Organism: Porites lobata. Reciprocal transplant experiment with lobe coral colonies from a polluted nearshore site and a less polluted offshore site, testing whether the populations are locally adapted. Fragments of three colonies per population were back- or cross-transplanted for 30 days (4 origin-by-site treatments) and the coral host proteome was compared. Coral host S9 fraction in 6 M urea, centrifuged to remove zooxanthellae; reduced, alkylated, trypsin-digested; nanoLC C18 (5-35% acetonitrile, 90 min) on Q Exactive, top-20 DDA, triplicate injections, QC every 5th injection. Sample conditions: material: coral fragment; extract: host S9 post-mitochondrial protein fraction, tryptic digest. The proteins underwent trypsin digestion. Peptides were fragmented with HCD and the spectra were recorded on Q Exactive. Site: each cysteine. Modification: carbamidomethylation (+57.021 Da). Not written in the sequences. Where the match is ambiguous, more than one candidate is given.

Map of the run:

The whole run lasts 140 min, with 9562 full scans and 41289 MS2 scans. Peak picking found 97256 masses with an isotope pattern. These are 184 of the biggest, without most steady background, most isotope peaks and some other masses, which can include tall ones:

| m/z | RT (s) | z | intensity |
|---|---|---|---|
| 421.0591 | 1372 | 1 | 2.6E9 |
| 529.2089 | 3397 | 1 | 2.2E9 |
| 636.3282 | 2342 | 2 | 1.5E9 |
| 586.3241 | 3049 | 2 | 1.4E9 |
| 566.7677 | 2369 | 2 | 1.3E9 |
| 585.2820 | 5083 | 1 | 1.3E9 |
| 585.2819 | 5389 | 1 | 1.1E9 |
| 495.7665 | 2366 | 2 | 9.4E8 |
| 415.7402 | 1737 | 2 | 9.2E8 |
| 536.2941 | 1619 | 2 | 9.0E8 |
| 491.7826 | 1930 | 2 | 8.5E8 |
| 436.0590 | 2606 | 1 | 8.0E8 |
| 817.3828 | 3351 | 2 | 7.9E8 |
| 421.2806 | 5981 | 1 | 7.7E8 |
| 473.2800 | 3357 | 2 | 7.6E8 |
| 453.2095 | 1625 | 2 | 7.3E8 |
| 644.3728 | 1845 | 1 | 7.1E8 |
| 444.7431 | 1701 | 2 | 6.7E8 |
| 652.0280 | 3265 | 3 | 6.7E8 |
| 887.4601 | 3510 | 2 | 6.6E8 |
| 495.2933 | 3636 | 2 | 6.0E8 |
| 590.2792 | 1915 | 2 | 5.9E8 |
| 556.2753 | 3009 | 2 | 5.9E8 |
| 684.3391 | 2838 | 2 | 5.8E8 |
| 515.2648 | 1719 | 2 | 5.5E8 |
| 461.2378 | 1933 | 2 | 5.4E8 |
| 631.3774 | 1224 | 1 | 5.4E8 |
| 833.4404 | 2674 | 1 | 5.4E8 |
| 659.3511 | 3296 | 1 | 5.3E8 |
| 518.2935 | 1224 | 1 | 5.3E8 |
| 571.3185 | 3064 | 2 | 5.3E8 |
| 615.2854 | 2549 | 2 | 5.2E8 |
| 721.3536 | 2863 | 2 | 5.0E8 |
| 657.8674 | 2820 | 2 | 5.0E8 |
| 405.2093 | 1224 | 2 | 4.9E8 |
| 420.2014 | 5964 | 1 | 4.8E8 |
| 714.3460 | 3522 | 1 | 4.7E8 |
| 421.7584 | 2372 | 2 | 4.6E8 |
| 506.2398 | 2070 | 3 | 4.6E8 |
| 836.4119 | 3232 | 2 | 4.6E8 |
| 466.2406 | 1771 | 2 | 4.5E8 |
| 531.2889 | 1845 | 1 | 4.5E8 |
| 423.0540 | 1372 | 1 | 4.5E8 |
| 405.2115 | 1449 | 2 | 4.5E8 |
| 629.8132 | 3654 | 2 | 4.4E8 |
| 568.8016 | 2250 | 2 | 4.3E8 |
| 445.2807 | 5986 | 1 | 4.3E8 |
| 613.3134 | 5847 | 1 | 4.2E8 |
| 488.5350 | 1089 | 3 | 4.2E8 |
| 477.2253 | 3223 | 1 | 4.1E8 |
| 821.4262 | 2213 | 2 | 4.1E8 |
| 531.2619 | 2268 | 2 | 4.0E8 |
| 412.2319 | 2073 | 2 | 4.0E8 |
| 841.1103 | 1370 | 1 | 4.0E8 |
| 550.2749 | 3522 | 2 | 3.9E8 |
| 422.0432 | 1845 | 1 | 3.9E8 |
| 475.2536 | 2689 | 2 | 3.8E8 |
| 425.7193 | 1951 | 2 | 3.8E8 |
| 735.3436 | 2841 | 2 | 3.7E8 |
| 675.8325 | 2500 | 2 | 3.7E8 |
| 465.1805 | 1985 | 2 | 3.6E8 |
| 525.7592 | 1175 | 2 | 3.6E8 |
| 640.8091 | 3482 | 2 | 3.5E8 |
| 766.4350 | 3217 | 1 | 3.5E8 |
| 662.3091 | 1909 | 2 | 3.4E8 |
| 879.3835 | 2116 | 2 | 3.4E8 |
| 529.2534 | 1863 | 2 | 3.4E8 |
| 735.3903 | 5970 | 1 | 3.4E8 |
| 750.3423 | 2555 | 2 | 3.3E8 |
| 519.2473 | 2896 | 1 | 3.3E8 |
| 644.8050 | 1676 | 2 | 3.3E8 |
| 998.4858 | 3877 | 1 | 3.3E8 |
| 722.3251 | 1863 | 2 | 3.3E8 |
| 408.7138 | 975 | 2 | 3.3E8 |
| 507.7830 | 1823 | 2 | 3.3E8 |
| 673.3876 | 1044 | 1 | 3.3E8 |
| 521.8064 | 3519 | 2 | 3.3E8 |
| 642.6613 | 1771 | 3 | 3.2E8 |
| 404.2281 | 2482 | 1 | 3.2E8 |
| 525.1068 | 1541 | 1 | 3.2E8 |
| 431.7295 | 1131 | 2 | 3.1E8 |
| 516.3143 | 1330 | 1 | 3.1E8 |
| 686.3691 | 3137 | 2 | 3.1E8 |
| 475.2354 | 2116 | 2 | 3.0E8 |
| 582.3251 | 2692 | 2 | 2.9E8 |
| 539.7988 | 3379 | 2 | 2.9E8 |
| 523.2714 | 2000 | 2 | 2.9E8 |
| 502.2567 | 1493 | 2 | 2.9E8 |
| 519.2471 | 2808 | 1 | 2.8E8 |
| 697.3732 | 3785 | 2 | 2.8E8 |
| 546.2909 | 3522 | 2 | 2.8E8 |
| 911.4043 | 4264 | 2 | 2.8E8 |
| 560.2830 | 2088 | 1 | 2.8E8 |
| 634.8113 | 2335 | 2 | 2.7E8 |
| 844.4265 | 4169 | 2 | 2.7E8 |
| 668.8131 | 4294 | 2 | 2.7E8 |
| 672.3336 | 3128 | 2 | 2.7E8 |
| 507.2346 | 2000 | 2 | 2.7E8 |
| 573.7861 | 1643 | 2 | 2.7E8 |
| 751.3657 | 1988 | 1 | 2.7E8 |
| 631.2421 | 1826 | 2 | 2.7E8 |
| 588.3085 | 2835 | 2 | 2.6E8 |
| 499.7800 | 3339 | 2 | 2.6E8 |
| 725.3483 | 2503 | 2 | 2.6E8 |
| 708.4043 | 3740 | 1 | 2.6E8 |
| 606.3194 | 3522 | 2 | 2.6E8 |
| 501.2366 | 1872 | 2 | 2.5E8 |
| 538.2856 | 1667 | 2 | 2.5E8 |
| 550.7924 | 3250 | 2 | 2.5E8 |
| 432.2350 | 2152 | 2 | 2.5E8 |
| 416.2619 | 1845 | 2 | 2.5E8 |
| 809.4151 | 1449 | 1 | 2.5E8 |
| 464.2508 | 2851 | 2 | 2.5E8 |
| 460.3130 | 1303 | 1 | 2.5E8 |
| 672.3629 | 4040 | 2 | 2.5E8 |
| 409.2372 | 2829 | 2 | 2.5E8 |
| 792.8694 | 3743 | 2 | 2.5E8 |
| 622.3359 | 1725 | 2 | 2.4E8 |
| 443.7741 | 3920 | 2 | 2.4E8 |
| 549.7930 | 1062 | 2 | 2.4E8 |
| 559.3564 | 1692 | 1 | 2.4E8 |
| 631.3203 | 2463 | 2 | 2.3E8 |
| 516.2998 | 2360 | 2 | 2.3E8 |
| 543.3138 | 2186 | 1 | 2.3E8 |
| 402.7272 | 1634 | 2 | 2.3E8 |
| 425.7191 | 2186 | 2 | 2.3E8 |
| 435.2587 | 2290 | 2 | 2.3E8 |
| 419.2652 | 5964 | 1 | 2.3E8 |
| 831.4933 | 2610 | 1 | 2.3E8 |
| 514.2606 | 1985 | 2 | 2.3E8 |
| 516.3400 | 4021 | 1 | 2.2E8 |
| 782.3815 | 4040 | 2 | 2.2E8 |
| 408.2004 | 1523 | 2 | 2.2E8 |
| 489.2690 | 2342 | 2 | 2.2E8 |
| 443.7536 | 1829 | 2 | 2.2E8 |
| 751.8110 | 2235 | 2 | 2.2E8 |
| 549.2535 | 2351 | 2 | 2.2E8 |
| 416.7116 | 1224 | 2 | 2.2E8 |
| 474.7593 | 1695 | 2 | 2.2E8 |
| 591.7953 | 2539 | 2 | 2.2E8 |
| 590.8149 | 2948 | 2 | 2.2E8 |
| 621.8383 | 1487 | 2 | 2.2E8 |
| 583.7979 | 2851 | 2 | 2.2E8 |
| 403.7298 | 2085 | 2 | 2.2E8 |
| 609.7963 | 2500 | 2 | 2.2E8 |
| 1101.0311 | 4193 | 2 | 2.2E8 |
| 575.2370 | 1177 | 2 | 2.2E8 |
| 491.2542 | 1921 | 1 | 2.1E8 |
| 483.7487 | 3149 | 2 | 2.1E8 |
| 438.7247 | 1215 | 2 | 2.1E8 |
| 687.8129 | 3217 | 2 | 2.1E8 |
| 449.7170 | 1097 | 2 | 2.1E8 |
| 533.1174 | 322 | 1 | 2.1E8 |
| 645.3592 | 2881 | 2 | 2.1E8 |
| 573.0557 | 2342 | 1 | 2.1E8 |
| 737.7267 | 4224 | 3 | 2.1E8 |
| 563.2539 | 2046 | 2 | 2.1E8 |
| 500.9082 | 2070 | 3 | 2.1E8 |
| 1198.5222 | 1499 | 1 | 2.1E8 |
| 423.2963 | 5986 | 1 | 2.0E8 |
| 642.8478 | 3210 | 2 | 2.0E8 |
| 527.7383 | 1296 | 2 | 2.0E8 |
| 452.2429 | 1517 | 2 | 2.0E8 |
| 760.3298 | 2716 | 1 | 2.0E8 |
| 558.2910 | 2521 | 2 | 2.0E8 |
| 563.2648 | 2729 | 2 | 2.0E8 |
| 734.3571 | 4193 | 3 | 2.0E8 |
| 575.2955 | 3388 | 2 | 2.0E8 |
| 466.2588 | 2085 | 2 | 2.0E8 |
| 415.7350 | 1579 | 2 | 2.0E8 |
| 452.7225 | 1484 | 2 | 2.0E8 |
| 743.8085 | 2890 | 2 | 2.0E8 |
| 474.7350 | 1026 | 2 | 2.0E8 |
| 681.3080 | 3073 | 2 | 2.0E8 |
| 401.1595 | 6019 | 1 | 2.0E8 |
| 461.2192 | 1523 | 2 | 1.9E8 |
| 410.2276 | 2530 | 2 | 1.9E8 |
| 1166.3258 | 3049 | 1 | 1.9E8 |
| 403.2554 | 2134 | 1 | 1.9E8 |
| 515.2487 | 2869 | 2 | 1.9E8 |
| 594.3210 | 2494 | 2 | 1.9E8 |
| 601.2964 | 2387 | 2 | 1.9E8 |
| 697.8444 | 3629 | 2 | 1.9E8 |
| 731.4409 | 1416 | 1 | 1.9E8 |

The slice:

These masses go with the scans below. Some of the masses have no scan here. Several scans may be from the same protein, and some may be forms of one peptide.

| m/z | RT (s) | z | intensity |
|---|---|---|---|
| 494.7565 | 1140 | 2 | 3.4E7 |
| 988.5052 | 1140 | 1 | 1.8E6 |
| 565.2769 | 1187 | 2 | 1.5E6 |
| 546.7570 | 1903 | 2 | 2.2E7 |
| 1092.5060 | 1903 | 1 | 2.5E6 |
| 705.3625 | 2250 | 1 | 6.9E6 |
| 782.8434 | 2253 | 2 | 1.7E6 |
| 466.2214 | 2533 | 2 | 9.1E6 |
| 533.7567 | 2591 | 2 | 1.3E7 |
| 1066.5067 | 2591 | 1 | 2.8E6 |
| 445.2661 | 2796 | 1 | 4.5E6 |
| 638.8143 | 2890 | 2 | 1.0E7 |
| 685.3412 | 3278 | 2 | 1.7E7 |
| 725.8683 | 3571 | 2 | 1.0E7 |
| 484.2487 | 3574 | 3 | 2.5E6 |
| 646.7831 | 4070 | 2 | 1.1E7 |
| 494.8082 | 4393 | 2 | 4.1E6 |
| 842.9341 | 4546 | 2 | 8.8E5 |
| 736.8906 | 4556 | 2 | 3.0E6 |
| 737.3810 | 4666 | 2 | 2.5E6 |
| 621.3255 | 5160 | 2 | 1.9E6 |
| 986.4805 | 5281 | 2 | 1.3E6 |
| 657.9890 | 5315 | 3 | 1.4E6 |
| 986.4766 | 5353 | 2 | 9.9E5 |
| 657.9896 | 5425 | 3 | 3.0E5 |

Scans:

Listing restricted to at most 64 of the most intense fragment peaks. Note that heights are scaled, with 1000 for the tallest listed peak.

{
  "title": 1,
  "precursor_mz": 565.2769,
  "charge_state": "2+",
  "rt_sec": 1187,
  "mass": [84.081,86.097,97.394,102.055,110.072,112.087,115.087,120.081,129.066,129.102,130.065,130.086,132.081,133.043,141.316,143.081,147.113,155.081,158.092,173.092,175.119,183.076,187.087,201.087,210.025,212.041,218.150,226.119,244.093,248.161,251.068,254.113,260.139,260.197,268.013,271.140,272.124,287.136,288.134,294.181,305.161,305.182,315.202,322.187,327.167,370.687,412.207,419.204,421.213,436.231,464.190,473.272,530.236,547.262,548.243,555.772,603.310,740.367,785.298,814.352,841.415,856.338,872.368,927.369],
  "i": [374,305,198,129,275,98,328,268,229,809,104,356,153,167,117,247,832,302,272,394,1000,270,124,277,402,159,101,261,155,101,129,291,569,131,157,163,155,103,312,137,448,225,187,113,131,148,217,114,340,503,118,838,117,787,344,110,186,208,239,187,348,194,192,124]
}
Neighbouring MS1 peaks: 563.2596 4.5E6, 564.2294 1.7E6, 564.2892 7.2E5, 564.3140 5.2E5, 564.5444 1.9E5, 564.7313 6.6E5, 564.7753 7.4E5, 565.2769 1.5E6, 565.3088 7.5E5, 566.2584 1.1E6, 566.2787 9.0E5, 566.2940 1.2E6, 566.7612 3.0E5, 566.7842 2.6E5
Putative IDs: {"TWTHSSNPAK selected as M+1": "99%"}
Protein: Gasdermin pore forming domain-containing protein (PLOB_00033648, A0ABN8P0L2)
Fragment matches:
mz,ion
147.113,y(1)
129.102,y(1)-H2O
260.139,a(2)
84.081,Imm-K-NH3
130.086,y(1)-NH3
841.415,y(8)
421.213,y(8)^2+
288.134,b(2)
110.072,Imm-H
412.207,y(8)-H2O^2+
740.367,y(7)
315.202,y(3)
814.352,b(7)
603.310,y(6)
370.687,y(7)^2+
555.772,parent-H2O^2+
218.150,y(2)

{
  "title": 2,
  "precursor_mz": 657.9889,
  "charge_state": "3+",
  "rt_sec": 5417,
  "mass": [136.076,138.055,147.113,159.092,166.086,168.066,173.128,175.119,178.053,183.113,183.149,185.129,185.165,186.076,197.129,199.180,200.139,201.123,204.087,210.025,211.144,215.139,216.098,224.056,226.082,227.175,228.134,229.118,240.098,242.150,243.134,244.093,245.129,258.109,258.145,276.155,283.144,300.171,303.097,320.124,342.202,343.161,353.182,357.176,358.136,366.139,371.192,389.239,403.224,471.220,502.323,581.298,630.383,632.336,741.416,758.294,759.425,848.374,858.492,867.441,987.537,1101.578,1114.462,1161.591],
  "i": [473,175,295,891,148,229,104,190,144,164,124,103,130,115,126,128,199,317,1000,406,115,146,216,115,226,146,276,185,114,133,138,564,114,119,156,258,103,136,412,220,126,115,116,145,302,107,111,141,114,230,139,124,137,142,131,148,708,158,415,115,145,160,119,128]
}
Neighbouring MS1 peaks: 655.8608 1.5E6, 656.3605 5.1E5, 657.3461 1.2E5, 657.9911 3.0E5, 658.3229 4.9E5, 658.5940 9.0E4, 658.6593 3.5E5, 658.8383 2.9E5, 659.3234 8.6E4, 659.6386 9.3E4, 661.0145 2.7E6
Putative IDs: {"NENLGDDLNEVEQLLEK": "99%"}
Protein: PH domain-containing protein (PLOB_00033706, A0ABN8P3D7)
Fragment matches:
mz,ion
759.425,y(6)
244.093,b(2)
858.492,y(7)
358.136,b(3)
147.113,y(1)
276.155,y(2)
471.220,b(4)
226.082,b(2)-H2O
216.098,a(2)
1101.578,y(9)
258.145,y(2)-H2O
758.294,b(7)
357.176,int. ENL
987.537,y(8)
389.239,y(3)
502.323,y(4)
630.383,y(5)
741.416,y(6)-H2O
1114.462,b(10)
353.182,int. EQL-H2O
343.161,int. DLN
371.192,int. EQL

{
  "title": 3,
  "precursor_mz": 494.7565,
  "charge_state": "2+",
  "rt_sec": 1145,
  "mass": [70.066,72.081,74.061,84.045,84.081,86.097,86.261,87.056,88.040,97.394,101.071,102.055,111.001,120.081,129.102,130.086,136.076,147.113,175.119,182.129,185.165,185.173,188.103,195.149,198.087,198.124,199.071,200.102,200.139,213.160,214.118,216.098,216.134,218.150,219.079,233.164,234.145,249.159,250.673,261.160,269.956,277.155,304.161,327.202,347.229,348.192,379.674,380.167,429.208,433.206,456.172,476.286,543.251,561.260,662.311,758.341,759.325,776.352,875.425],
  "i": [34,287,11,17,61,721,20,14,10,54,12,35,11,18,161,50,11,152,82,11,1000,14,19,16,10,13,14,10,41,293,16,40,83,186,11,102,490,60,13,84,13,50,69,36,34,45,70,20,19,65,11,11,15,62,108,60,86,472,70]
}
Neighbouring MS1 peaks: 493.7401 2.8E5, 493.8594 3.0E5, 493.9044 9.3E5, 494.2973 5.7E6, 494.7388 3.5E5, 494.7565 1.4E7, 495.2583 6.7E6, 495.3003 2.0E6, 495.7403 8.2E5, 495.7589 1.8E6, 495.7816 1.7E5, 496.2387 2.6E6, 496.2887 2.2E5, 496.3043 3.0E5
Putative IDs: {"LVNTQEER": "99%"}
Protein: PH domain-containing protein (PLOB_00033706, A0ABN8P3D7)
Fragment matches:
mz,ion
185.165,a(2)
86.097,Imm-L/I
776.352,y(6)
213.160,b(2)
72.081,Imm-V
662.311,y(5)
759.325,y(6)-NH3
175.119,y(1)
379.674,y(6)-H2O^2+
875.425,y(7)
304.161,y(2)
433.206,y(3)
561.260,y(4)
758.341,y(6)-H2O
216.098,int. NT
327.202,b(3)
102.055,Imm-E
380.167,y(6)-NH3^2+
188.103,int. NT-CO
429.208,y(7)-H2O^2+
84.045,Imm-E-H2O
195.149,b(2)-H2O
214.118,int. VN
543.251,y(4)-H2O
87.056,Imm-N
101.071,Imm-Q
74.061,Imm-T
198.087,int. NT-H2O

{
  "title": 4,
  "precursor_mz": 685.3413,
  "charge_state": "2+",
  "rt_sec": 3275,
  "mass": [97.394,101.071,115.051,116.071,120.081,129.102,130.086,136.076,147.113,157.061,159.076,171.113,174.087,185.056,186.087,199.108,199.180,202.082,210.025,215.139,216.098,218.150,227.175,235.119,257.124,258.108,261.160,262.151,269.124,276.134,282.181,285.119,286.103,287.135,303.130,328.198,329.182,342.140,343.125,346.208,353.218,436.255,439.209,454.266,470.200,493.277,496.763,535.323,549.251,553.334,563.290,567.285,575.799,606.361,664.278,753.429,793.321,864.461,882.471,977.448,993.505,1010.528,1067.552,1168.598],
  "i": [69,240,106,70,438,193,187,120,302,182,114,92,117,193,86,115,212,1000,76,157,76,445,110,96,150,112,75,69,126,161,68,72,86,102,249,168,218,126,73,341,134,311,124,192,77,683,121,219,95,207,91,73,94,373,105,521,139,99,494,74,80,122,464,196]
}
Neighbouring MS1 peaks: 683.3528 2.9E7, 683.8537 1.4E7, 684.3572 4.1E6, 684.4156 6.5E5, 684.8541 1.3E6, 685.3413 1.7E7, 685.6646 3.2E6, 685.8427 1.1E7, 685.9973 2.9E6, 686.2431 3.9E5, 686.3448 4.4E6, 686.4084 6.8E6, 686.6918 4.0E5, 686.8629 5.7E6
Putative IDs: {"SNTGQEFLFQAK": "99%"}
Protein: PH domain-containing protein (PLOB_00033706, A0ABN8P3D7)
Fragment matches:
mz,ion
202.082,b(2)
493.277,y(4)
753.429,y(6)
882.471,y(7)
1067.552,y(9)
218.150,y(2)
120.081,Imm-F
606.361,y(5)
346.208,y(3)
147.113,y(1)
303.130,b(3)
101.071,Imm-Q
329.182,y(3)-NH3
1168.598,y(10)
129.102,y(1)-H2O
185.056,b(2)-NH3
130.086,y(1)-NH3
328.198,y(3)-H2O
276.134,int. FQ
342.140,b(4)-H2O
269.124,int. TGQ-H2O
1010.528,y(8)
496.763,y(8)-H2O^2+
174.087,a(2)
159.076,int. TG
258.108,int. QE
287.135,int. TGQ
864.461,y(7)-H2O
575.799,y(10)-H2O^2+
186.087,int. GQ
286.103,b(3)-NH3
993.505,y(8)-NH3
470.200,b(5)-H2O
216.098,int. NT
261.160,int. FL
343.125,b(4)-NH3
285.119,b(3)-H2O

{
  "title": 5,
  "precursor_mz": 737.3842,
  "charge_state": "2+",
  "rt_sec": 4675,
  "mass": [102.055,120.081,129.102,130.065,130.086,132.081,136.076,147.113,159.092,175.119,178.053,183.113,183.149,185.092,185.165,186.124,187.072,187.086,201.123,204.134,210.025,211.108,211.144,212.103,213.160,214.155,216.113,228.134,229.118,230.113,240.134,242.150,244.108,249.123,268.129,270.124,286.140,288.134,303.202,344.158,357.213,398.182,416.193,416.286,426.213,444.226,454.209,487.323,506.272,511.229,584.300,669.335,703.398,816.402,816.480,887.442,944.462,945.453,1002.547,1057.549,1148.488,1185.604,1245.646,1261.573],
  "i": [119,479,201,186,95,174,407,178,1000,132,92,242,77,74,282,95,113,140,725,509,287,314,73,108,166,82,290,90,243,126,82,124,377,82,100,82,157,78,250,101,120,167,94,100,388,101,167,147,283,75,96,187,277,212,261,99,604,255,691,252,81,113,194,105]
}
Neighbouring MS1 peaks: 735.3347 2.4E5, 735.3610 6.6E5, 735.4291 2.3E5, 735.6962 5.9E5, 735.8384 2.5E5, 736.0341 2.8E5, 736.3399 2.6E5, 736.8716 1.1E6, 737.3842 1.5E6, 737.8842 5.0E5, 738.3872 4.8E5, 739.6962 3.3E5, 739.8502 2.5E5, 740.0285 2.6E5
Putative IDs: {"EVGWGELSQ[+0.9840]ALVGK": "98%"}
Protein: Gasdermin pore forming domain-containing protein (PLOB_00033648, A0ABN8P0L2)
Fragment matches:
mz,ion
159.092,Imm-W
201.123,a(2)
1002.547,y(10)
204.134,y(2)
244.108,int. GW
211.108,b(2)-H2O
216.113,int. GW-CO
185.165,int. LV-CO
703.398,y(7)
816.480,y(8)
303.202,y(3)
229.118,b(2)
129.102,y(1)-H2O
1245.646,y(12)
147.113,y(1)
454.209,b(4)-H2O
213.160,int. LV
286.140,b(3)
487.323,y(5)
102.055,a(1)
187.072,int. GE
268.129,b(3)-H2O
416.286,y(4)
130.086,y(1)-NH3
186.124,y(2)-H2O
511.229,b(5)-H2O

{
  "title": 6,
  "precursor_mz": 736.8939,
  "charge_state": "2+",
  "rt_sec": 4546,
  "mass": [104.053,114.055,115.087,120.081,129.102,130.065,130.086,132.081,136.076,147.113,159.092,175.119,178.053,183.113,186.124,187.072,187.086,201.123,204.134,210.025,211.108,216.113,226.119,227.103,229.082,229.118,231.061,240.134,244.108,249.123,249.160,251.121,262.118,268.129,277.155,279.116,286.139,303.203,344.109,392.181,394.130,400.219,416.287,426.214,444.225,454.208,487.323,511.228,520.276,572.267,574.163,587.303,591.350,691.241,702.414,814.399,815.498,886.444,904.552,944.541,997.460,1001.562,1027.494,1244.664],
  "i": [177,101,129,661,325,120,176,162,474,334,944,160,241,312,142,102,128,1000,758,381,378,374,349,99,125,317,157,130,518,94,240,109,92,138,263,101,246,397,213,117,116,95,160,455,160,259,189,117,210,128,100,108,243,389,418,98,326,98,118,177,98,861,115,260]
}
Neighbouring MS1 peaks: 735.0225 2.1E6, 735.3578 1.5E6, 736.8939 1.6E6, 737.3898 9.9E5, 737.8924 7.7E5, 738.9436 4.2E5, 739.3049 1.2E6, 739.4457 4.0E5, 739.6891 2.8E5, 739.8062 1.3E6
Against scan 5, the neutral mass is about 0.98 Da lighter. The peaks in common include scan 5's b(2), b(3), y(1), y(2), y(3), y(4) and y(5). Shifted by that mass: that scan's y(7) to 702.414, y(8) to 815.498, y(10) to 1001.562, y(12) to 1244.664.
Putative IDs: {"EVGWGELSQALVGK": "99%"}
Protein: Gasdermin pore forming domain-containing protein (PLOB_00033648, A0ABN8P0L2)
Fragment matches:
mz,ion
201.123,a(2)
159.092,Imm-W
1001.562,y(10)
204.134,y(2)
244.108,int. GW
702.414,y(7)
303.203,y(3)
211.108,b(2)-H2O
216.113,int. GW-CO
147.113,y(1)
815.498,y(8)
129.102,y(1)-H2O
229.118,b(2)
1244.664,y(12)
454.208,b(4)-H2O
286.139,b(3)
487.323,y(5)
944.541,y(9)
130.086,y(1)-NH3
416.287,y(4)
186.124,y(2)-H2O
268.129,b(3)-H2O
511.228,b(5)-H2O
187.072,int. GE
400.219,int. LSQA

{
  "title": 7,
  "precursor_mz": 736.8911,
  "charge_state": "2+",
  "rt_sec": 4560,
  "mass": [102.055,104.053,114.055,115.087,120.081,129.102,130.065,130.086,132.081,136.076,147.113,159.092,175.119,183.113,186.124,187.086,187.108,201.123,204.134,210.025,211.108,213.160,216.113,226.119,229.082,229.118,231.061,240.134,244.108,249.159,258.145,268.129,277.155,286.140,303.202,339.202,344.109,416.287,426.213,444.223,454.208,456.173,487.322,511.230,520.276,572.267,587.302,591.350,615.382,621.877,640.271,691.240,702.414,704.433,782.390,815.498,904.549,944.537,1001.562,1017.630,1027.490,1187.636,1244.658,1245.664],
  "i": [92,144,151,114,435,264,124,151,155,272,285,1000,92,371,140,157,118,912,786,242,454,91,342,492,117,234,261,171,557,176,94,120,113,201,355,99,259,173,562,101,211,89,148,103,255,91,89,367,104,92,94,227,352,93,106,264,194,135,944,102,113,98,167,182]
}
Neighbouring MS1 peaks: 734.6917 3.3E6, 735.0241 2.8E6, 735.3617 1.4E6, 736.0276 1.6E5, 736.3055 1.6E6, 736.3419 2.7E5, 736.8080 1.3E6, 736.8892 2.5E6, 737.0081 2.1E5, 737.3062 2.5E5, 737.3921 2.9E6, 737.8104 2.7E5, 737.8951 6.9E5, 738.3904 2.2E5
The same precursor as scan 6 and at about the same time. The peaks in common include that scan's y(3), y(4), y(5), y(7), y(8), y(9), y(10) and y(12).
Putative IDs: {"EVGWGELSQALVGK": "99%"}
Protein: Gasdermin pore forming domain-containing protein (PLOB_00033648, A0ABN8P0L2)
Fragment matches:
mz,ion
159.092,Imm-W
1001.562,y(10)
201.123,a(2)
204.134,y(2)
244.108,int. GW
211.108,b(2)-H2O
303.202,y(3)
702.414,y(7)
216.113,int. GW-CO
147.113,y(1)
129.102,y(1)-H2O
815.498,y(8)
229.118,b(2)
454.208,b(4)-H2O
286.140,b(3)
1245.664,y(12) 13C
416.287,y(4)
1244.658,y(12)
130.086,y(1)-NH3
487.322,y(5)
186.124,y(2)-H2O
944.537,y(9)
268.129,b(3)-H2O
187.108,y(2)-NH3
615.382,y(6)
511.230,b(5)-H2O
1187.636,y(11)
640.271,b(6)-H2O
258.145,a(3)
102.055,a(1)
213.160,int. LV

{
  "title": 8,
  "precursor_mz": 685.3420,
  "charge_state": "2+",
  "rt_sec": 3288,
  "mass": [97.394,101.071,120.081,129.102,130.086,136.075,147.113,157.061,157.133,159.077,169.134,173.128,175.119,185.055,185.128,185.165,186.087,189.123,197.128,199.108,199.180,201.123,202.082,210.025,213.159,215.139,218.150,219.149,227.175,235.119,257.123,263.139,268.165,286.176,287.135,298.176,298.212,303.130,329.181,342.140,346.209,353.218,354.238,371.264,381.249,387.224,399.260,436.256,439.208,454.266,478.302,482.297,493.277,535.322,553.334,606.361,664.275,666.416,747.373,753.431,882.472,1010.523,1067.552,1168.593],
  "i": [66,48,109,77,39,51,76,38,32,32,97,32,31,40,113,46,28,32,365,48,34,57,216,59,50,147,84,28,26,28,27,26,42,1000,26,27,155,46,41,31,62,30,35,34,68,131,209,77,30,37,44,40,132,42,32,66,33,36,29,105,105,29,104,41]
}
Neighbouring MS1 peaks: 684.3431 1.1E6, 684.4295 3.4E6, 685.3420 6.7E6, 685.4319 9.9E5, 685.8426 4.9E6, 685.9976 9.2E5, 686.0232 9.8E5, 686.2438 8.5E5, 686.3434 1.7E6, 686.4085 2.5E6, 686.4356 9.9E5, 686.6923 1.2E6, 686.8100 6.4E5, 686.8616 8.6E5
Same precursor as scan 4 and at about the same time. The peaks in common include that scan's y(3), y(4), y(5), y(6), y(7), y(8), y(9) and y(10).
Putative IDs: {"SNTGQEFLFQAK": "99%"}
Protein: PH domain-containing protein (PLOB_00033706, A0ABN8P3D7)
Fragment matches:
mz,ion
202.082,b(2)
493.277,y(4)
120.081,Imm-F
882.472,y(7)
753.431,y(6)
1067.552,y(9)
218.150,y(2)
129.102,y(1)-H2O
147.113,y(1)
606.361,y(5)
346.209,y(3)
201.123,y(2)-NH3
101.071,Imm-Q
303.130,b(3)
329.181,y(3)-NH3
1168.593,y(10)
185.055,b(2)-NH3
130.086,y(1)-NH3
342.140,b(4)-H2O
1010.523,y(8)
287.135,int. TGQ

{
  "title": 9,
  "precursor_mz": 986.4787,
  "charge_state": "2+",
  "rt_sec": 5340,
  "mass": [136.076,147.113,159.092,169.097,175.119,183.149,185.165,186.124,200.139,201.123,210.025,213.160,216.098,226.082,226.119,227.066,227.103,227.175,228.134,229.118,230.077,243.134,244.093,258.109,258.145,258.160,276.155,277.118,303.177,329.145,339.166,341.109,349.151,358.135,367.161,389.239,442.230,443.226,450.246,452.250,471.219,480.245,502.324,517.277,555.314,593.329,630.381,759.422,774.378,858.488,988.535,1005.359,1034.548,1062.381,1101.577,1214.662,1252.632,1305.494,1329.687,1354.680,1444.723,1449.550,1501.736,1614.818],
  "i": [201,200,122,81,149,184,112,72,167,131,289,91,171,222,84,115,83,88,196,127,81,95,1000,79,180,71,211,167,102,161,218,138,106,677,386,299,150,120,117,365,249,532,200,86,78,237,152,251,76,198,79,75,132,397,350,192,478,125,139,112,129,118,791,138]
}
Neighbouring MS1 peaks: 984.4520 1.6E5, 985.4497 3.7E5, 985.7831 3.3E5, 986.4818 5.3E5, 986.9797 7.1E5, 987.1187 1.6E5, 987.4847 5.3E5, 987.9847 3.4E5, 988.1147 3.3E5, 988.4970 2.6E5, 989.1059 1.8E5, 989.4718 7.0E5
The same neutral mass as scan 2, at another charge. Shared peaks include that scan's y(1), y(2), y(3), y(4), y(5), y(6), y(7) and y(9).
Putative IDs: {"NENLGDDLNEVEQLLEK": "99%"}
Protein: PH domain-containing protein (PLOB_00033706, A0ABN8P3D7)
Fragment matches:
mz,ion
244.093,b(2)
1501.736,y(13)
358.135,b(3)
1101.577,y(9)
389.239,y(3)
759.422,y(6)
471.219,b(4)
226.082,b(2)-H2O
276.155,y(2)
147.113,y(1)
502.324,y(4)
858.488,y(7)
228.134,int. NL
1214.662,y(10)
258.145,y(2)-H2O
216.098,a(2)
200.139,int. NL-CO
630.381,y(5)
1329.687,y(11)
341.109,b(3)-NH3
1614.818,y(14)
201.123,int. DL-CO
1444.723,y(12)
229.118,int. DL
443.226,a(4)
227.066,b(2)-NH3
243.134,int. LE
227.175,int. LL
258.109,int. EQ

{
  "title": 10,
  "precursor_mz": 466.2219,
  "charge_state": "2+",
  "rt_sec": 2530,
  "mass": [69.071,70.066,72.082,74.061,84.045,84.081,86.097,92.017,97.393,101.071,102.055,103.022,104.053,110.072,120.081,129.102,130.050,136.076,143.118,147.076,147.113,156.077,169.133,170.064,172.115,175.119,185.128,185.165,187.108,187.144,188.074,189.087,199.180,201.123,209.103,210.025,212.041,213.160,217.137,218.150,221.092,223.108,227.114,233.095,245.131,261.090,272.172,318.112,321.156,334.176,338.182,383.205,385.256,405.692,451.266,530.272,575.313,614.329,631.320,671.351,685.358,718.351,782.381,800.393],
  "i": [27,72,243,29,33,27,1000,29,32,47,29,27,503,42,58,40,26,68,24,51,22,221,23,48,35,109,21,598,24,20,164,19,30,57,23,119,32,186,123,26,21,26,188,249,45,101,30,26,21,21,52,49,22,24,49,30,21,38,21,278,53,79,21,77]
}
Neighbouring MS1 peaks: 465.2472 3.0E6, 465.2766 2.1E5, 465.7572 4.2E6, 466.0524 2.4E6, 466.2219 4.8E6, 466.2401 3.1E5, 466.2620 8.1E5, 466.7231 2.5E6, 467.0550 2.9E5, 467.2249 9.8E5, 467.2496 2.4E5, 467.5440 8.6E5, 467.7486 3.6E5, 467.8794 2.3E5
Putative IDs: {"MEGYLYR": "99%"}
Protein: PH domain-containing protein (PLOB_00033706, A0ABN8P3D7)
Fragment matches:
mz,ion
86.097,Imm-L/I
104.053,Imm-M
671.351,y(5)
233.095,a(2)
175.119,y(1)
261.090,b(2)
800.393,y(6)
136.076,Imm-Y
338.182,y(2)
451.266,y(3)
614.329,y(4)
84.045,Imm-E-H2O
102.055,Imm-E
318.112,b(3)
221.092,int. GY
334.176,int. GYL
321.156,y(2)-NH3
782.381,y(6)-H2O

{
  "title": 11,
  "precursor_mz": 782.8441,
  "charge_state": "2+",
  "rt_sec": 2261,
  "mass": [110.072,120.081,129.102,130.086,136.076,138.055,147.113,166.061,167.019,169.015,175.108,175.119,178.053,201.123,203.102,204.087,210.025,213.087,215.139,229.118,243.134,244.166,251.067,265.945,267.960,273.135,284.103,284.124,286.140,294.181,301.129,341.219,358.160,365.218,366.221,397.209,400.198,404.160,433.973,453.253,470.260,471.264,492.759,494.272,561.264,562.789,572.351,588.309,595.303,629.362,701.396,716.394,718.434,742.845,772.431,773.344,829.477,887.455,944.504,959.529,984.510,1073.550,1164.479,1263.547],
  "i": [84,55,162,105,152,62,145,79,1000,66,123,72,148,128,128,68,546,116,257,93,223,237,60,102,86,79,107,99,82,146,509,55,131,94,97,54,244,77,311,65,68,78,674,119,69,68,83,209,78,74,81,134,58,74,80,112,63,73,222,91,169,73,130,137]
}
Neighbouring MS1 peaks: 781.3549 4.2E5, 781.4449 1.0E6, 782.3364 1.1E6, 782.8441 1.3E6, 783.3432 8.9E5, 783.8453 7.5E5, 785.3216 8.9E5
Putative IDs: {"YHVFDEPDGQNDK selected as M+1": "80%", "none of these": "20%"}
Protein: Gasdermin pore forming domain-containing protein (PLOB_00033648, A0ABN8P0L2), if the peptide is right
Fragment matches:
mz,ion
301.129,b(2)
400.198,b(3)
129.102,y(1)-H2O
136.076,Imm-Y
147.113,y(1)
1263.547,y(11)
1164.479,y(10)
773.344,y(7)
130.086,y(1)-NH3
110.072,Imm-H
273.135,a(2)
561.264,y(5)
120.081,Imm-F

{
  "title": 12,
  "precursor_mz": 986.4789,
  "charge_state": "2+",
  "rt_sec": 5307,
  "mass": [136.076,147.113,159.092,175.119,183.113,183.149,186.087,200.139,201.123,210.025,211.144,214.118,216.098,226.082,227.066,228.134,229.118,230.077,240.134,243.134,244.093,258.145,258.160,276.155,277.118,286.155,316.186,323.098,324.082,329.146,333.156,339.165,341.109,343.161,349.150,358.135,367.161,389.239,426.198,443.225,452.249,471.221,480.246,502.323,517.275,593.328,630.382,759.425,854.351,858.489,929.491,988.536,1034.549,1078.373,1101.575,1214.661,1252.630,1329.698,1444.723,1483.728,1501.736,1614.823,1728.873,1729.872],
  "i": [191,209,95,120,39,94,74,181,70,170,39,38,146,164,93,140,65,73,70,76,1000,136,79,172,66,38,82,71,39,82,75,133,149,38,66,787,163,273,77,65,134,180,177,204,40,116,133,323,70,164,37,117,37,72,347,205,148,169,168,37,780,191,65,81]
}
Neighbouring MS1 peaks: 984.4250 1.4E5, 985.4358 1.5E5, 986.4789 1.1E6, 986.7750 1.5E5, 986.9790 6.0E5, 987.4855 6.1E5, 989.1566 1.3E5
The same precursor as scan 9. The peaks in common include that scan's y(6), y(7), y(9), y(10), y(11), y(12), y(13) and y(14).
Putative IDs: {"NENLGDDLNEVEQLLEK": "99%"}
Protein: PH domain-containing protein (PLOB_00033706, A0ABN8P3D7)
Fragment matches:
mz,ion
244.093,b(2)
358.135,b(3)
1501.736,y(13)
1101.575,y(9)
759.425,y(6)
389.239,y(3)
147.113,y(1)
1214.661,y(10)
502.323,y(4)
1614.823,y(14)
200.139,int. NL-CO
471.221,b(4)
276.155,y(2)
1329.698,y(11)
1444.723,y(12)
226.082,b(2)-H2O
858.489,y(7)
341.109,b(3)-NH3
216.098,a(2)
228.134,int. NL
258.145,y(2)-H2O
630.382,y(5)
227.066,b(2)-NH3
1729.872,y(15) 13C
243.134,int. LE
854.351,b(8)-NH3
201.123,int. DL-CO
443.225,a(4)
229.118,int. DL
1728.873,y(15)
343.161,int. DLN
1483.728,y(13)-H2O

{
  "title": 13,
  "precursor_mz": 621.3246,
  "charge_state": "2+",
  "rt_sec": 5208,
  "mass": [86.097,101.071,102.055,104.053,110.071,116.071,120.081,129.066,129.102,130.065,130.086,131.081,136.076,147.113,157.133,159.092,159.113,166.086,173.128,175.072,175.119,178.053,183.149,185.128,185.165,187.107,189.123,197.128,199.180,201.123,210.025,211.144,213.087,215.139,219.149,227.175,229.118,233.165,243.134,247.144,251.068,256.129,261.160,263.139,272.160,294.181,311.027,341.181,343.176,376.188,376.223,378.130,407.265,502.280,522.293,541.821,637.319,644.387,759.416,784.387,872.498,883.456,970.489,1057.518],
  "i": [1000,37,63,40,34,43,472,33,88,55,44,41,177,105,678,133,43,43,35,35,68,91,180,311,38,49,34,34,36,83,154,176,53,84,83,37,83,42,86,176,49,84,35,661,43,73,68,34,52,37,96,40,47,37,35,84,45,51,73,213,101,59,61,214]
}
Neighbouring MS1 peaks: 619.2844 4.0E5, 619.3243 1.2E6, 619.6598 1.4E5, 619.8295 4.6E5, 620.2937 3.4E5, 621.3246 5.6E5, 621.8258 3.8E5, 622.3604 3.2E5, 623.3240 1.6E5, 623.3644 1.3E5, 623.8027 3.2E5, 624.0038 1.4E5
Putative IDs: {"ALSSVFDDLFK": "99%"}
Protein: Gasdermin pore forming domain-containing protein (PLOB_00033648, A0ABN8P0L2)
Fragment matches:
mz,ion
86.097,Imm-L/I
157.133,a(2)
120.081,Imm-F
185.128,b(2)
1057.518,y(9)
784.387,y(6)
247.144,int. VF
147.113,y(1)
129.102,y(1)-H2O
219.149,int. VF-CO
229.118,int. DL
201.123,int. LS
294.181,y(2)
970.489,y(8)
883.456,y(7)
187.107,int. SV
407.265,y(3)
637.319,y(5)
130.086,y(1)-NH3
159.113,int. SV-CO
272.160,b(3)
233.165,int. LF-CO
378.130,int. FDD
376.188,int. DLF
173.128,int. LS-CO
522.293,y(4)
261.160,int. LF
175.072,int. SS
341.181,b(4)-H2O

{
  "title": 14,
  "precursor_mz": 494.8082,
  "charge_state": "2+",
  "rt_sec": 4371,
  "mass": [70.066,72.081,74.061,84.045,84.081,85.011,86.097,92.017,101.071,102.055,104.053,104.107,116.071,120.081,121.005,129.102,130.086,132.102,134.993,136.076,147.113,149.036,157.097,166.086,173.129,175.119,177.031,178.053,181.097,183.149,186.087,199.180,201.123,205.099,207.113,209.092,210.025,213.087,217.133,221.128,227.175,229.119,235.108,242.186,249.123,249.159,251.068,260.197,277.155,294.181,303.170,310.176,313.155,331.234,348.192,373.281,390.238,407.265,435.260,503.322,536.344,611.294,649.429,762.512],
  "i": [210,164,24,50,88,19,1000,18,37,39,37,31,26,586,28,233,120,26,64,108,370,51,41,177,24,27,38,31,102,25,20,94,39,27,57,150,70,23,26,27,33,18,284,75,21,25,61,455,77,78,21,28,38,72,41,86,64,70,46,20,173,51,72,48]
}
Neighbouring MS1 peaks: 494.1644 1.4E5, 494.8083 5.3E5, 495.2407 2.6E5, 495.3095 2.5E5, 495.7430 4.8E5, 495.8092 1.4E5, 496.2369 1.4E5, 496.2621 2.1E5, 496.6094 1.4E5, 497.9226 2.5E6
Putative IDs: {"EPLLYLLK": "98%"}
Protein: Gasdermin pore forming domain-containing protein (PLOB_00033648, A0ABN8P0L2)
Fragment matches:
mz,ion
86.097,Imm-L/I
260.197,y(2)
147.113,y(1)
129.102,y(1)-H2O
70.066,Imm-P
536.344,y(4)
209.092,b(2)-H2O
130.086,y(1)-NH3
136.076,Imm-Y
199.180,int. LL-CO
84.081,Imm-K-NH3
373.281,y(3)
277.155,int. LY
242.186,y(2)-H2O
649.429,y(5)
390.238,int. LLY
84.045,Imm-E-H2O
762.512,y(6)
435.260,b(4)-H2O
102.055,a(1)
227.175,int. LL
249.159,int. LY-CO
503.322,int. LLYL

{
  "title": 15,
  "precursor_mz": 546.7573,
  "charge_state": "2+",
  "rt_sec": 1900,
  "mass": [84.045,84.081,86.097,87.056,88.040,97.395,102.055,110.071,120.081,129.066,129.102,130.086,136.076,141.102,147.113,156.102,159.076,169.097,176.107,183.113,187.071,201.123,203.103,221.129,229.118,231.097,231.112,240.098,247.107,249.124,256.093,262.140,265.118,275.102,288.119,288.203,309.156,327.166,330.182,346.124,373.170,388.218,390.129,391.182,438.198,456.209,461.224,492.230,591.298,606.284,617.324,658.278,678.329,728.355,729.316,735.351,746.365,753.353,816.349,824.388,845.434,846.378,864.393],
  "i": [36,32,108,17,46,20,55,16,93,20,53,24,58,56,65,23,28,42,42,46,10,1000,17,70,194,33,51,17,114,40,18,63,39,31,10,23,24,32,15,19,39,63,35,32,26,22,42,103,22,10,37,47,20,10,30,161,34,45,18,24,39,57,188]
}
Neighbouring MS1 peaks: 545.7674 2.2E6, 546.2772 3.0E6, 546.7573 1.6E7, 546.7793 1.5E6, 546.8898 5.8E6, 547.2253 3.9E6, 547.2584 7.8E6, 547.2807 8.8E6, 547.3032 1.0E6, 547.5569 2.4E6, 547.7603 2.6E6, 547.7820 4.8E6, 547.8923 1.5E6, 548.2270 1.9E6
Putative IDs: {"DIEGSVTEDK": "99%"}
Protein: PH domain-containing protein (PLOB_00033706, A0ABN8P3D7)
Fragment matches:
mz,ion
201.123,a(2)
229.118,b(2)
864.393,y(8)
735.351,y(7)
86.097,Imm-L/I
492.230,y(4)
147.113,y(1)
262.140,y(2)
846.378,y(8)-H2O
102.055,Imm-E
129.102,y(1)-H2O
88.040,a(1)
373.170,y(3)-H2O
84.045,Imm-E-H2O
231.097,int. TE
391.182,y(3)
84.081,Imm-K-NH3
159.076,int. EG-CO
130.086,y(1)-NH3
591.298,y(5)
678.329,y(6)
346.124,int. TED
203.103,int. TE-CO
187.071,int. EG
Another precursor seems to contribute: FTVETQPSGK/2 at m/z 547.28, with b(2) 249.124, y(4) 388.218, y(6) 617.324, y(7) 746.365, y(8) 845.434

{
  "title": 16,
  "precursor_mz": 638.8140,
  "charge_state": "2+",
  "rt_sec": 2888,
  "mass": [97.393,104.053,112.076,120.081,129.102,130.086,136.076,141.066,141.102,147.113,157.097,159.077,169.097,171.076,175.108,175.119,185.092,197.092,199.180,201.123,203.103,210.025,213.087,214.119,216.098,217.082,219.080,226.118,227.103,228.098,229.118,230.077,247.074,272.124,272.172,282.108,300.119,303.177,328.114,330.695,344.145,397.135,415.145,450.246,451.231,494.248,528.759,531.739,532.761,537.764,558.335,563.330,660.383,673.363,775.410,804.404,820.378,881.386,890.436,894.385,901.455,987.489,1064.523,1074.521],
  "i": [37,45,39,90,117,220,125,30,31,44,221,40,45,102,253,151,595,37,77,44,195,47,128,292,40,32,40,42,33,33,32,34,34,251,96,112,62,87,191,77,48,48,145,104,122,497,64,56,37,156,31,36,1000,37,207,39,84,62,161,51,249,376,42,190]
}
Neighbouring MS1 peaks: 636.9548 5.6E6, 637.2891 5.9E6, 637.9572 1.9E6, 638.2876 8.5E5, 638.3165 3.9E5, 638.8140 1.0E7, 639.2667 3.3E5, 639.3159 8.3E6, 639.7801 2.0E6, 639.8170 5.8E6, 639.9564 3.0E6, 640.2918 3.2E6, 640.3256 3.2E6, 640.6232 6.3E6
Putative IDs: {"TTSPDDPLFQR": "99%"}
Protein: Gasdermin pore forming domain-containing protein (PLOB_00033648, A0ABN8P0L2)
Fragment matches:
mz,ion
660.383,y(5)
185.092,b(2)-H2O
494.248,y(8)^2+
987.489,y(8)
175.108,a(2)
272.124,b(3)-H2O
775.410,y(6)
203.103,b(2)
328.114,int. PDD
1074.521,y(9)
890.436,y(7)
537.764,y(9)^2+
175.119,y(1)
415.145,int. SPDD
213.087,int. PD
282.108,int. SPD-H2O
450.246,y(3)
120.081,Imm-F
303.177,y(2)
330.695,y(5)^2+
528.759,y(9)-H2O^2+
300.119,int. SPD
563.330,y(4)

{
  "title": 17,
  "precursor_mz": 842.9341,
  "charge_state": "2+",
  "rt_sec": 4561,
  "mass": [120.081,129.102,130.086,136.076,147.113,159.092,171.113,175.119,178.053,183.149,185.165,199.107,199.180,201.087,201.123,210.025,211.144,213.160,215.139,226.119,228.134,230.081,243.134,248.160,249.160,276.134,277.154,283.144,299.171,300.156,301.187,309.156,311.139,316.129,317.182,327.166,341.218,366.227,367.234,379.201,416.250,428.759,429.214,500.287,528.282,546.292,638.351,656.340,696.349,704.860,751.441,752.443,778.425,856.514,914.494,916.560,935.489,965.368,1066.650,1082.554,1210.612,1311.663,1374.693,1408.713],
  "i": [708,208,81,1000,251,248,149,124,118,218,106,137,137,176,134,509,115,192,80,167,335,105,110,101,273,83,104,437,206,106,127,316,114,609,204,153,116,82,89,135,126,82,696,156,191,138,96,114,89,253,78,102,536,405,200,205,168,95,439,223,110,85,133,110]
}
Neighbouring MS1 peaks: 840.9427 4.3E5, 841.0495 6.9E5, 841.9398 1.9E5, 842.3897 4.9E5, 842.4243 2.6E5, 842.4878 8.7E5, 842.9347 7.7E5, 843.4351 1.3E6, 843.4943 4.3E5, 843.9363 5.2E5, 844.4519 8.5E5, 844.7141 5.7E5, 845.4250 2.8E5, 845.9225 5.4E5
Putative IDs: {"YLPTQFSLNEIMTK": "99%"}
Protein: Gasdermin pore forming domain-containing protein (PLOB_00033648, A0ABN8P0L2)
Fragment matches:
mz,ion
136.076,Imm-Y
120.081,Imm-F
309.156,int. PTQ-H2O
249.160,a(2)
704.860,y(12)^2+
147.113,y(1)
1082.554,y(9)
129.102,y(1)-H2O
935.489,y(8)
327.166,int. PTQ
379.201,y(3)
656.340,y(11)^2+
1210.612,y(10)
1408.713,y(12)
277.154,b(2)
248.160,y(2)
696.349,y(12)-NH3^2+
1311.663,y(11)
130.086,y(1)-NH3

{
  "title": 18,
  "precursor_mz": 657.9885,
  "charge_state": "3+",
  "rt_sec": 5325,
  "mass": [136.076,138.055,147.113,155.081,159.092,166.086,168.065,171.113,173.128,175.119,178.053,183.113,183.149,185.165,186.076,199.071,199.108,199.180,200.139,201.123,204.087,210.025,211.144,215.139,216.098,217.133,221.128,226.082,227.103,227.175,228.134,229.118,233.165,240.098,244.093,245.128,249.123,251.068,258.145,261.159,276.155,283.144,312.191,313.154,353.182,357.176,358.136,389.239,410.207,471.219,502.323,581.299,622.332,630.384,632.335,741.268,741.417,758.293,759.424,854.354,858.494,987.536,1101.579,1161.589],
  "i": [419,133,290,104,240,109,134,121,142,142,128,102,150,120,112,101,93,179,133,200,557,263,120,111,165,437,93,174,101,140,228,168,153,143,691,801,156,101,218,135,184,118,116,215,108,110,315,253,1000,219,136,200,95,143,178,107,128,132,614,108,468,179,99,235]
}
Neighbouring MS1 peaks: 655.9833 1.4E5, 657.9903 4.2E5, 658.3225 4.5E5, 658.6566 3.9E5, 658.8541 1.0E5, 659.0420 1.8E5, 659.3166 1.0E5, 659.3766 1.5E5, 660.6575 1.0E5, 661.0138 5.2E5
Same neutral mass as scan 12, in a different charge state and at about the same time. Recurring here: that scan's y(1), y(2), y(3), y(4), y(5), y(6), y(7) and y(9).
Putative IDs: {"NENLGDDLNEVEQLLEK": "99%"}
Protein: PH domain-containing protein (PLOB_00033706, A0ABN8P3D7)
Fragment matches:
mz,ion
244.093,b(2)
759.424,y(6)
858.494,y(7)
358.136,b(3)
147.113,y(1)
389.239,y(3)
471.219,b(4)
258.145,y(2)-H2O
276.155,y(2)
987.536,y(8)
226.082,b(2)-H2O
216.098,a(2)
630.384,y(5)
502.323,y(4)
758.293,b(7)
741.417,y(6)-H2O
357.176,int. ENL
854.354,b(8)-NH3
741.268,b(7)-NH3
1101.579,y(9)

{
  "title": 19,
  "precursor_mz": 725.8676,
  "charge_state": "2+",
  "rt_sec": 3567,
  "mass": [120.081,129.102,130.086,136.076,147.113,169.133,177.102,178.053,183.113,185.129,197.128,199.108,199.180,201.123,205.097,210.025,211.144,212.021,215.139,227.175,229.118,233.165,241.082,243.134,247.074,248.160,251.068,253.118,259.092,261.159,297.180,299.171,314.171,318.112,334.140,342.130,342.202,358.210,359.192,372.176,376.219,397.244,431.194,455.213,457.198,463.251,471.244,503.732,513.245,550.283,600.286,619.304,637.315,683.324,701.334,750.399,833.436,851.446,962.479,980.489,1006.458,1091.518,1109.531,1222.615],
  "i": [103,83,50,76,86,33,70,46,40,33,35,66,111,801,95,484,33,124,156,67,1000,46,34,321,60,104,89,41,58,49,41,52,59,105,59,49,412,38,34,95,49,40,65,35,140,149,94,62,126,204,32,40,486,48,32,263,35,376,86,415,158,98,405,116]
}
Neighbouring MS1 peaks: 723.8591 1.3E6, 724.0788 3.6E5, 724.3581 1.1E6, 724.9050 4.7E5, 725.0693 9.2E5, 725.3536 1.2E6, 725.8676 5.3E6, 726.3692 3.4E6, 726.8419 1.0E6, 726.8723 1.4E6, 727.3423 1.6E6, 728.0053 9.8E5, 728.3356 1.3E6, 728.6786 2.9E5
Putative IDs: {"DLLEETLSSSQTK": "99%"}
Protein: Gasdermin pore forming domain-containing protein (PLOB_00033648, A0ABN8P0L2)
Fragment matches:
mz,ion
229.118,b(2)
201.123,a(2)
637.315,y(6)
980.489,y(9)
342.202,b(3)
1109.531,y(10)
851.446,y(8)
243.134,int. LE
750.399,y(7)
550.283,y(5)
215.139,int. TL
463.251,y(4)
1222.615,y(11)
199.180,int. LL-CO
248.160,y(2)
1091.518,y(10)-H2O
372.176,int. LEE
471.244,b(4)
147.113,y(1)
962.479,y(9)-H2O
129.102,y(1)-H2O
227.175,int. LL
259.092,int. EE
130.086,y(1)-NH3
376.219,y(3)
683.324,b(6)-H2O
619.304,y(6)-H2O
358.210,y(3)-H2O
197.128,int. TL-H2O
833.436,y(8)-H2O
241.082,int. EE-H2O
359.192,y(3)-NH3
600.286,b(5)
701.334,b(6)

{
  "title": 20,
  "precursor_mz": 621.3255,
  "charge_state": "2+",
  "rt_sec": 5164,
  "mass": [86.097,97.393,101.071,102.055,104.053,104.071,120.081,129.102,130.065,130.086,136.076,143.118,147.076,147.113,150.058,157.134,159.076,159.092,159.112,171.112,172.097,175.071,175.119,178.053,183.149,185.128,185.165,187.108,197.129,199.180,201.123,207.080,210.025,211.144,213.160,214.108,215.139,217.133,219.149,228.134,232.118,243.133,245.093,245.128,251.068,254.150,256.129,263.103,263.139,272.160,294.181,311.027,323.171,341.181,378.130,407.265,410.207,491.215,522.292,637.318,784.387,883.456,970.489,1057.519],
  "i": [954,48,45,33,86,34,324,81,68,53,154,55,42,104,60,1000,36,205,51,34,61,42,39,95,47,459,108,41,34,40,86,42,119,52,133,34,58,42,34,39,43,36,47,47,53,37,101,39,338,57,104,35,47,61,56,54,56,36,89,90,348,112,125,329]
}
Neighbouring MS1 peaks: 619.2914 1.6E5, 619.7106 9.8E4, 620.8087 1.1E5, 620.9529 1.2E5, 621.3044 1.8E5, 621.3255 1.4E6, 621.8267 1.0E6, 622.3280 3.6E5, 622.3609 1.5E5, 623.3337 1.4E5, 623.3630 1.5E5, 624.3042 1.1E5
Same precursor as scan 13. Recurring here: scan 13's y(2), y(3), y(4), y(5), y(6), y(7), y(8) and y(9).
Putative IDs: {"ALSSVFDDLFK": "99%"}
Protein: Gasdermin pore forming domain-containing protein (PLOB_00033648, A0ABN8P0L2)
Fragment matches:
mz,ion
157.134,a(2)
86.097,Imm-L/I
185.128,b(2)
784.387,y(6)
1057.519,y(9)
120.081,Imm-F
970.489,y(8)
883.456,y(7)
294.181,y(2)
147.113,y(1)
637.318,y(5)
522.292,y(4)
201.123,int. LS
129.102,y(1)-H2O
341.181,b(4)-H2O
272.160,b(3)
378.130,int. FDD
407.265,y(3)
130.086,y(1)-NH3
159.112,int. SV-CO
175.071,int. SS
147.076,int. SS-CO
187.108,int. SV
263.103,int. FD
254.150,b(3)-H2O
491.215,int. FDDL

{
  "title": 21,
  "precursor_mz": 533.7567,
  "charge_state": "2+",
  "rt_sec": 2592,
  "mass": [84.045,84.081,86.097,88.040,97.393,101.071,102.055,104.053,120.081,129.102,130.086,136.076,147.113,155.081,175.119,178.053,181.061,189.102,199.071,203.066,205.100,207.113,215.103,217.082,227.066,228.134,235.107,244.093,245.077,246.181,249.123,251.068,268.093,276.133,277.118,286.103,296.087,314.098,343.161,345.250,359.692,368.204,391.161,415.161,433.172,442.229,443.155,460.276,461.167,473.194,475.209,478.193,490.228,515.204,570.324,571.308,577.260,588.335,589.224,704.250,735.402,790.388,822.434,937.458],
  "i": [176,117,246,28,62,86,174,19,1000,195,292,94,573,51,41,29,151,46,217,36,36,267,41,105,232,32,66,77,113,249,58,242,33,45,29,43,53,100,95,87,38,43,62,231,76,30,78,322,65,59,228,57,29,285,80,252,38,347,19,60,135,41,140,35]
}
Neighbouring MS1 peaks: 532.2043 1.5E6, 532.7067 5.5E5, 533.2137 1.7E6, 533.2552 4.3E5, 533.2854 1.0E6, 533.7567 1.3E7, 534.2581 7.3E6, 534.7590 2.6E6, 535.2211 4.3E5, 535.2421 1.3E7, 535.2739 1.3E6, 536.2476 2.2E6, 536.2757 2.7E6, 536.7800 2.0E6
Putative IDs: {"EDSFQDVVK": "99%"}
Protein: PH domain-containing protein (PLOB_00033706, A0ABN8P3D7)
Fragment matches:
mz,ion
120.081,Imm-F
147.113,y(1)
588.335,y(5)
460.276,y(4)
130.086,y(1)-NH3
207.113,int. SF-CO
571.308,y(5)-NH3
246.181,y(2)
227.066,b(2)-H2O
129.102,y(1)-H2O
84.045,Imm-E-H2O
102.055,a(1)
822.434,y(7)
735.402,y(6)
84.081,Imm-K-NH3
245.077,b(2)
217.082,a(2)
314.098,b(3)-H2O
343.161,int. QDV
345.250,y(3)
101.071,Imm-Q
570.324,y(5)-H2O
244.093,int. QD
235.107,int. SF
461.167,b(4)-H2O
391.161,int. FQD
704.250,b(6)-H2O
478.193,int. DSFQ
276.133,int. FQ
368.204,y(6)^2+
215.103,int. DV
359.692,y(6)-NH3^2+
203.066,int. DS
937.458,y(8)
442.229,int. QDVV
490.228,int. FQDV
88.040,Imm-D
589.224,b(5)-H2O

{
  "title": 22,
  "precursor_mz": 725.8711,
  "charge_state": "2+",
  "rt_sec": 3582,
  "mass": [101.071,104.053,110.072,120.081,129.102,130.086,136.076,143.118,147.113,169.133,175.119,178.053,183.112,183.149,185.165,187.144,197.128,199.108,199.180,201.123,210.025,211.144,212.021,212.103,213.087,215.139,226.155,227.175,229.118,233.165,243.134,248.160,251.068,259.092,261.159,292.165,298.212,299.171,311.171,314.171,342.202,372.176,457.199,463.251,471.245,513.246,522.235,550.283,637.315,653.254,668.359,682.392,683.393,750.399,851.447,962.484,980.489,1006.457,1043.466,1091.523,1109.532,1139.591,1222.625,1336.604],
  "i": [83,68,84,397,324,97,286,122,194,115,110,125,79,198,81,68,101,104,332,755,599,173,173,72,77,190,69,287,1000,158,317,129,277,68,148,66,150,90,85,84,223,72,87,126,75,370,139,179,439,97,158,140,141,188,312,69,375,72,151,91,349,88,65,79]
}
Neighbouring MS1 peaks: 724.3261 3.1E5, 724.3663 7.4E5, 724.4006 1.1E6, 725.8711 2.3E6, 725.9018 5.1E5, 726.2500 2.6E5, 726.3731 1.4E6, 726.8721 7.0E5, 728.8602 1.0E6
The same precursor as scan 19 and at about the same time. Recurring here: scan 19's y(4), y(5), y(6), y(7), y(8), y(9), y(10) and y(11).
Putative IDs: {"DLLEETLSSSQTK": "99%"}
Protein: Gasdermin pore forming domain-containing protein (PLOB_00033648, A0ABN8P0L2)
Fragment matches:
mz,ion
229.118,b(2)
201.123,a(2)
637.315,y(6)
980.489,y(9)
1109.532,y(10)
199.180,int. LL-CO
129.102,y(1)-H2O
243.134,int. LE
851.447,y(8)
227.175,int. LL
342.202,b(3)
147.113,y(1)
215.139,int. TL
750.399,y(7)
550.283,y(5)
668.359,y(12)^2+
248.160,y(2)
463.251,y(4)
197.128,int. TL-H2O
130.086,y(1)-NH3
1091.523,y(10)-H2O
101.071,Imm-Q
471.245,b(4)
372.176,int. LEE
962.484,y(9)-H2O
259.092,int. EE
187.144,int. TL-CO
1222.625,y(11)

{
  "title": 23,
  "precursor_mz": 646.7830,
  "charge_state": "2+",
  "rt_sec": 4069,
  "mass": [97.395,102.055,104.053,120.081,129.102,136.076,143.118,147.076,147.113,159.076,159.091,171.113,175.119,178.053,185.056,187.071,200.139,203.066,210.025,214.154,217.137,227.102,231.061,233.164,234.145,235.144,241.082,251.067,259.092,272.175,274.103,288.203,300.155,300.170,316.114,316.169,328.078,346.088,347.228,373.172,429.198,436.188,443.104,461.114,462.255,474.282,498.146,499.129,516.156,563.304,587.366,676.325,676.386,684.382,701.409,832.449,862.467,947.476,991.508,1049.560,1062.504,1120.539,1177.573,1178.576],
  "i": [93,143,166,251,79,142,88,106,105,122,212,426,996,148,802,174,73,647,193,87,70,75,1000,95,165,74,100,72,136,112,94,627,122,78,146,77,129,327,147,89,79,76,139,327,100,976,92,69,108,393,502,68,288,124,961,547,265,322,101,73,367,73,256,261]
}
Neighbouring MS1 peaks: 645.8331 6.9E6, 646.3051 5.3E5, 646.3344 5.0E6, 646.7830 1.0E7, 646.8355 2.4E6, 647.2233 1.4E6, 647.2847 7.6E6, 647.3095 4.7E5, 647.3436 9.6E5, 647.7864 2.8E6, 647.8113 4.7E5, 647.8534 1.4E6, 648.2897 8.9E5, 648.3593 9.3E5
Putative IDs: {"DDDDMNLWIR": "99%"}
Protein: PH domain-containing protein (PLOB_00033706, A0ABN8P3D7)
Fragment matches:
mz,ion
231.061,b(2)
175.119,y(1)
474.282,y(3)
701.409,y(5)
203.066,a(2)
288.203,y(2)
832.449,y(6)
587.366,y(4)
1062.504,y(8)
461.114,b(4)
346.088,b(3)
947.476,y(7)
159.091,Imm-W
104.053,Imm-M
443.104,b(4)-H2O
328.078,b(3)-H2O
684.382,y(5)-NH3
272.175,int. LW-CO
300.170,int. LW
Another precursor seems to contribute: IGEEWITDLSK/2 at m/z 645.83, with y(1) 147.113, b(2) 171.113, y(2) 234.145, b(3) 300.155, y(3) 347.228, b(4) 429.198, y(4) 462.255, y(5) 563.304, y(6) 676.386, y(7) 862.467, y(8) 991.508, y(10) 1177.573

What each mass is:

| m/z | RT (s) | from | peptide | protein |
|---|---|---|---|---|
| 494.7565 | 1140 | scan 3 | LVNTQEER | PH domain-containing protein (A0ABN8P3D7) |
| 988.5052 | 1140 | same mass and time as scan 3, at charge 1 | LVNTQEER | PH domain-containing protein (A0ABN8P3D7) |
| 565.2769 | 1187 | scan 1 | TWTHSSNPAK selected as M+1 | Gasdermin pore forming domain-containing protein (A0ABN8P0L2) |
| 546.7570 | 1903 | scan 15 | DIEGSVTEDK | PH domain-containing protein (A0ABN8P3D7) |
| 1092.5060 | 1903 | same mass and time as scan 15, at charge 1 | DIEGSVTEDK | PH domain-containing protein (A0ABN8P3D7) |
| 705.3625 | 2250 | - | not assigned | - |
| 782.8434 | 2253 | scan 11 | YHVFDEPDGQNDK selected as M+1 (uncertain) | Gasdermin pore forming domain-containing protein (A0ABN8P0L2), if the peptide is right |
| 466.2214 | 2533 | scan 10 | MEGYLYR | PH domain-containing protein (A0ABN8P3D7) |
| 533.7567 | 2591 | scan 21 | EDSFQDVVK | PH domain-containing protein (A0ABN8P3D7) |
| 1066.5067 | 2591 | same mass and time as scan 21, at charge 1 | EDSFQDVVK | PH domain-containing protein (A0ABN8P3D7) |
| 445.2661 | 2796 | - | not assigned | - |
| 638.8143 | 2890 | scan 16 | TTSPDDPLFQR | Gasdermin pore forming domain-containing protein (A0ABN8P0L2) |
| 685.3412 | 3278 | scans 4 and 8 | SNTGQEFLFQAK | PH domain-containing protein (A0ABN8P3D7) |
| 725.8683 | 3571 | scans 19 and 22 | DLLEETLSSSQTK | Gasdermin pore forming domain-containing protein (A0ABN8P0L2) |
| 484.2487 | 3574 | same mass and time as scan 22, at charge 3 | DLLEETLSSSQTK | Gasdermin pore forming domain-containing protein (A0ABN8P0L2) |
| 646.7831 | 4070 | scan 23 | DDDDMNLWIR | PH domain-containing protein (A0ABN8P3D7) |
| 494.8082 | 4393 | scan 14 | EPLLYLLK | Gasdermin pore forming domain-containing protein (A0ABN8P0L2) |
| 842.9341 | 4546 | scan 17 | YLPTQFSLNEIMTK | Gasdermin pore forming domain-containing protein (A0ABN8P0L2) |
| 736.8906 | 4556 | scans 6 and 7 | EVGWGELSQALVGK | Gasdermin pore forming domain-containing protein (A0ABN8P0L2) |
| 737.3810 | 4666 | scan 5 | EVGWGELSQ[+0.9840]ALVGK | Gasdermin pore forming domain-containing protein (A0ABN8P0L2) |
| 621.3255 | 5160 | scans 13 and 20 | ALSSVFDDLFK | Gasdermin pore forming domain-containing protein (A0ABN8P0L2) |
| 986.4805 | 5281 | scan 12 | NENLGDDLNEVEQLLEK | PH domain-containing protein (A0ABN8P3D7) |
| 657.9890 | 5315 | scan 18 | NENLGDDLNEVEQLLEK | PH domain-containing protein (A0ABN8P3D7) |
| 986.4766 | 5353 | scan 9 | NENLGDDLNEVEQLLEK | PH domain-containing protein (A0ABN8P3D7) |
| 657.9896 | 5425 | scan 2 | NENLGDDLNEVEQLLEK | PH domain-containing protein (A0ABN8P3D7) |

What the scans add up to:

- Scans 1, 5, 6, 7, 13, 14, 16, 17, 19, 20 and 22: 7 peptides of Gasdermin pore forming domain-containing protein (PLOB_00033648, A0ABN8P0L2). These scans cover residues 52-65, 125-138, 265-275, 301-313, 394-401 and 408-428 of its 472 residues. Scan 11 may belong here too.
- Scans 2, 3, 4, 8, 9, 10, 12, 15, 18, 21 and 23: 7 peptides of PH domain-containing protein (PLOB_00033706, A0ABN8P3D7). These scans cover residues 41-49, 119-135, 142-149, 244-260 and 331-352 of its 385 residues.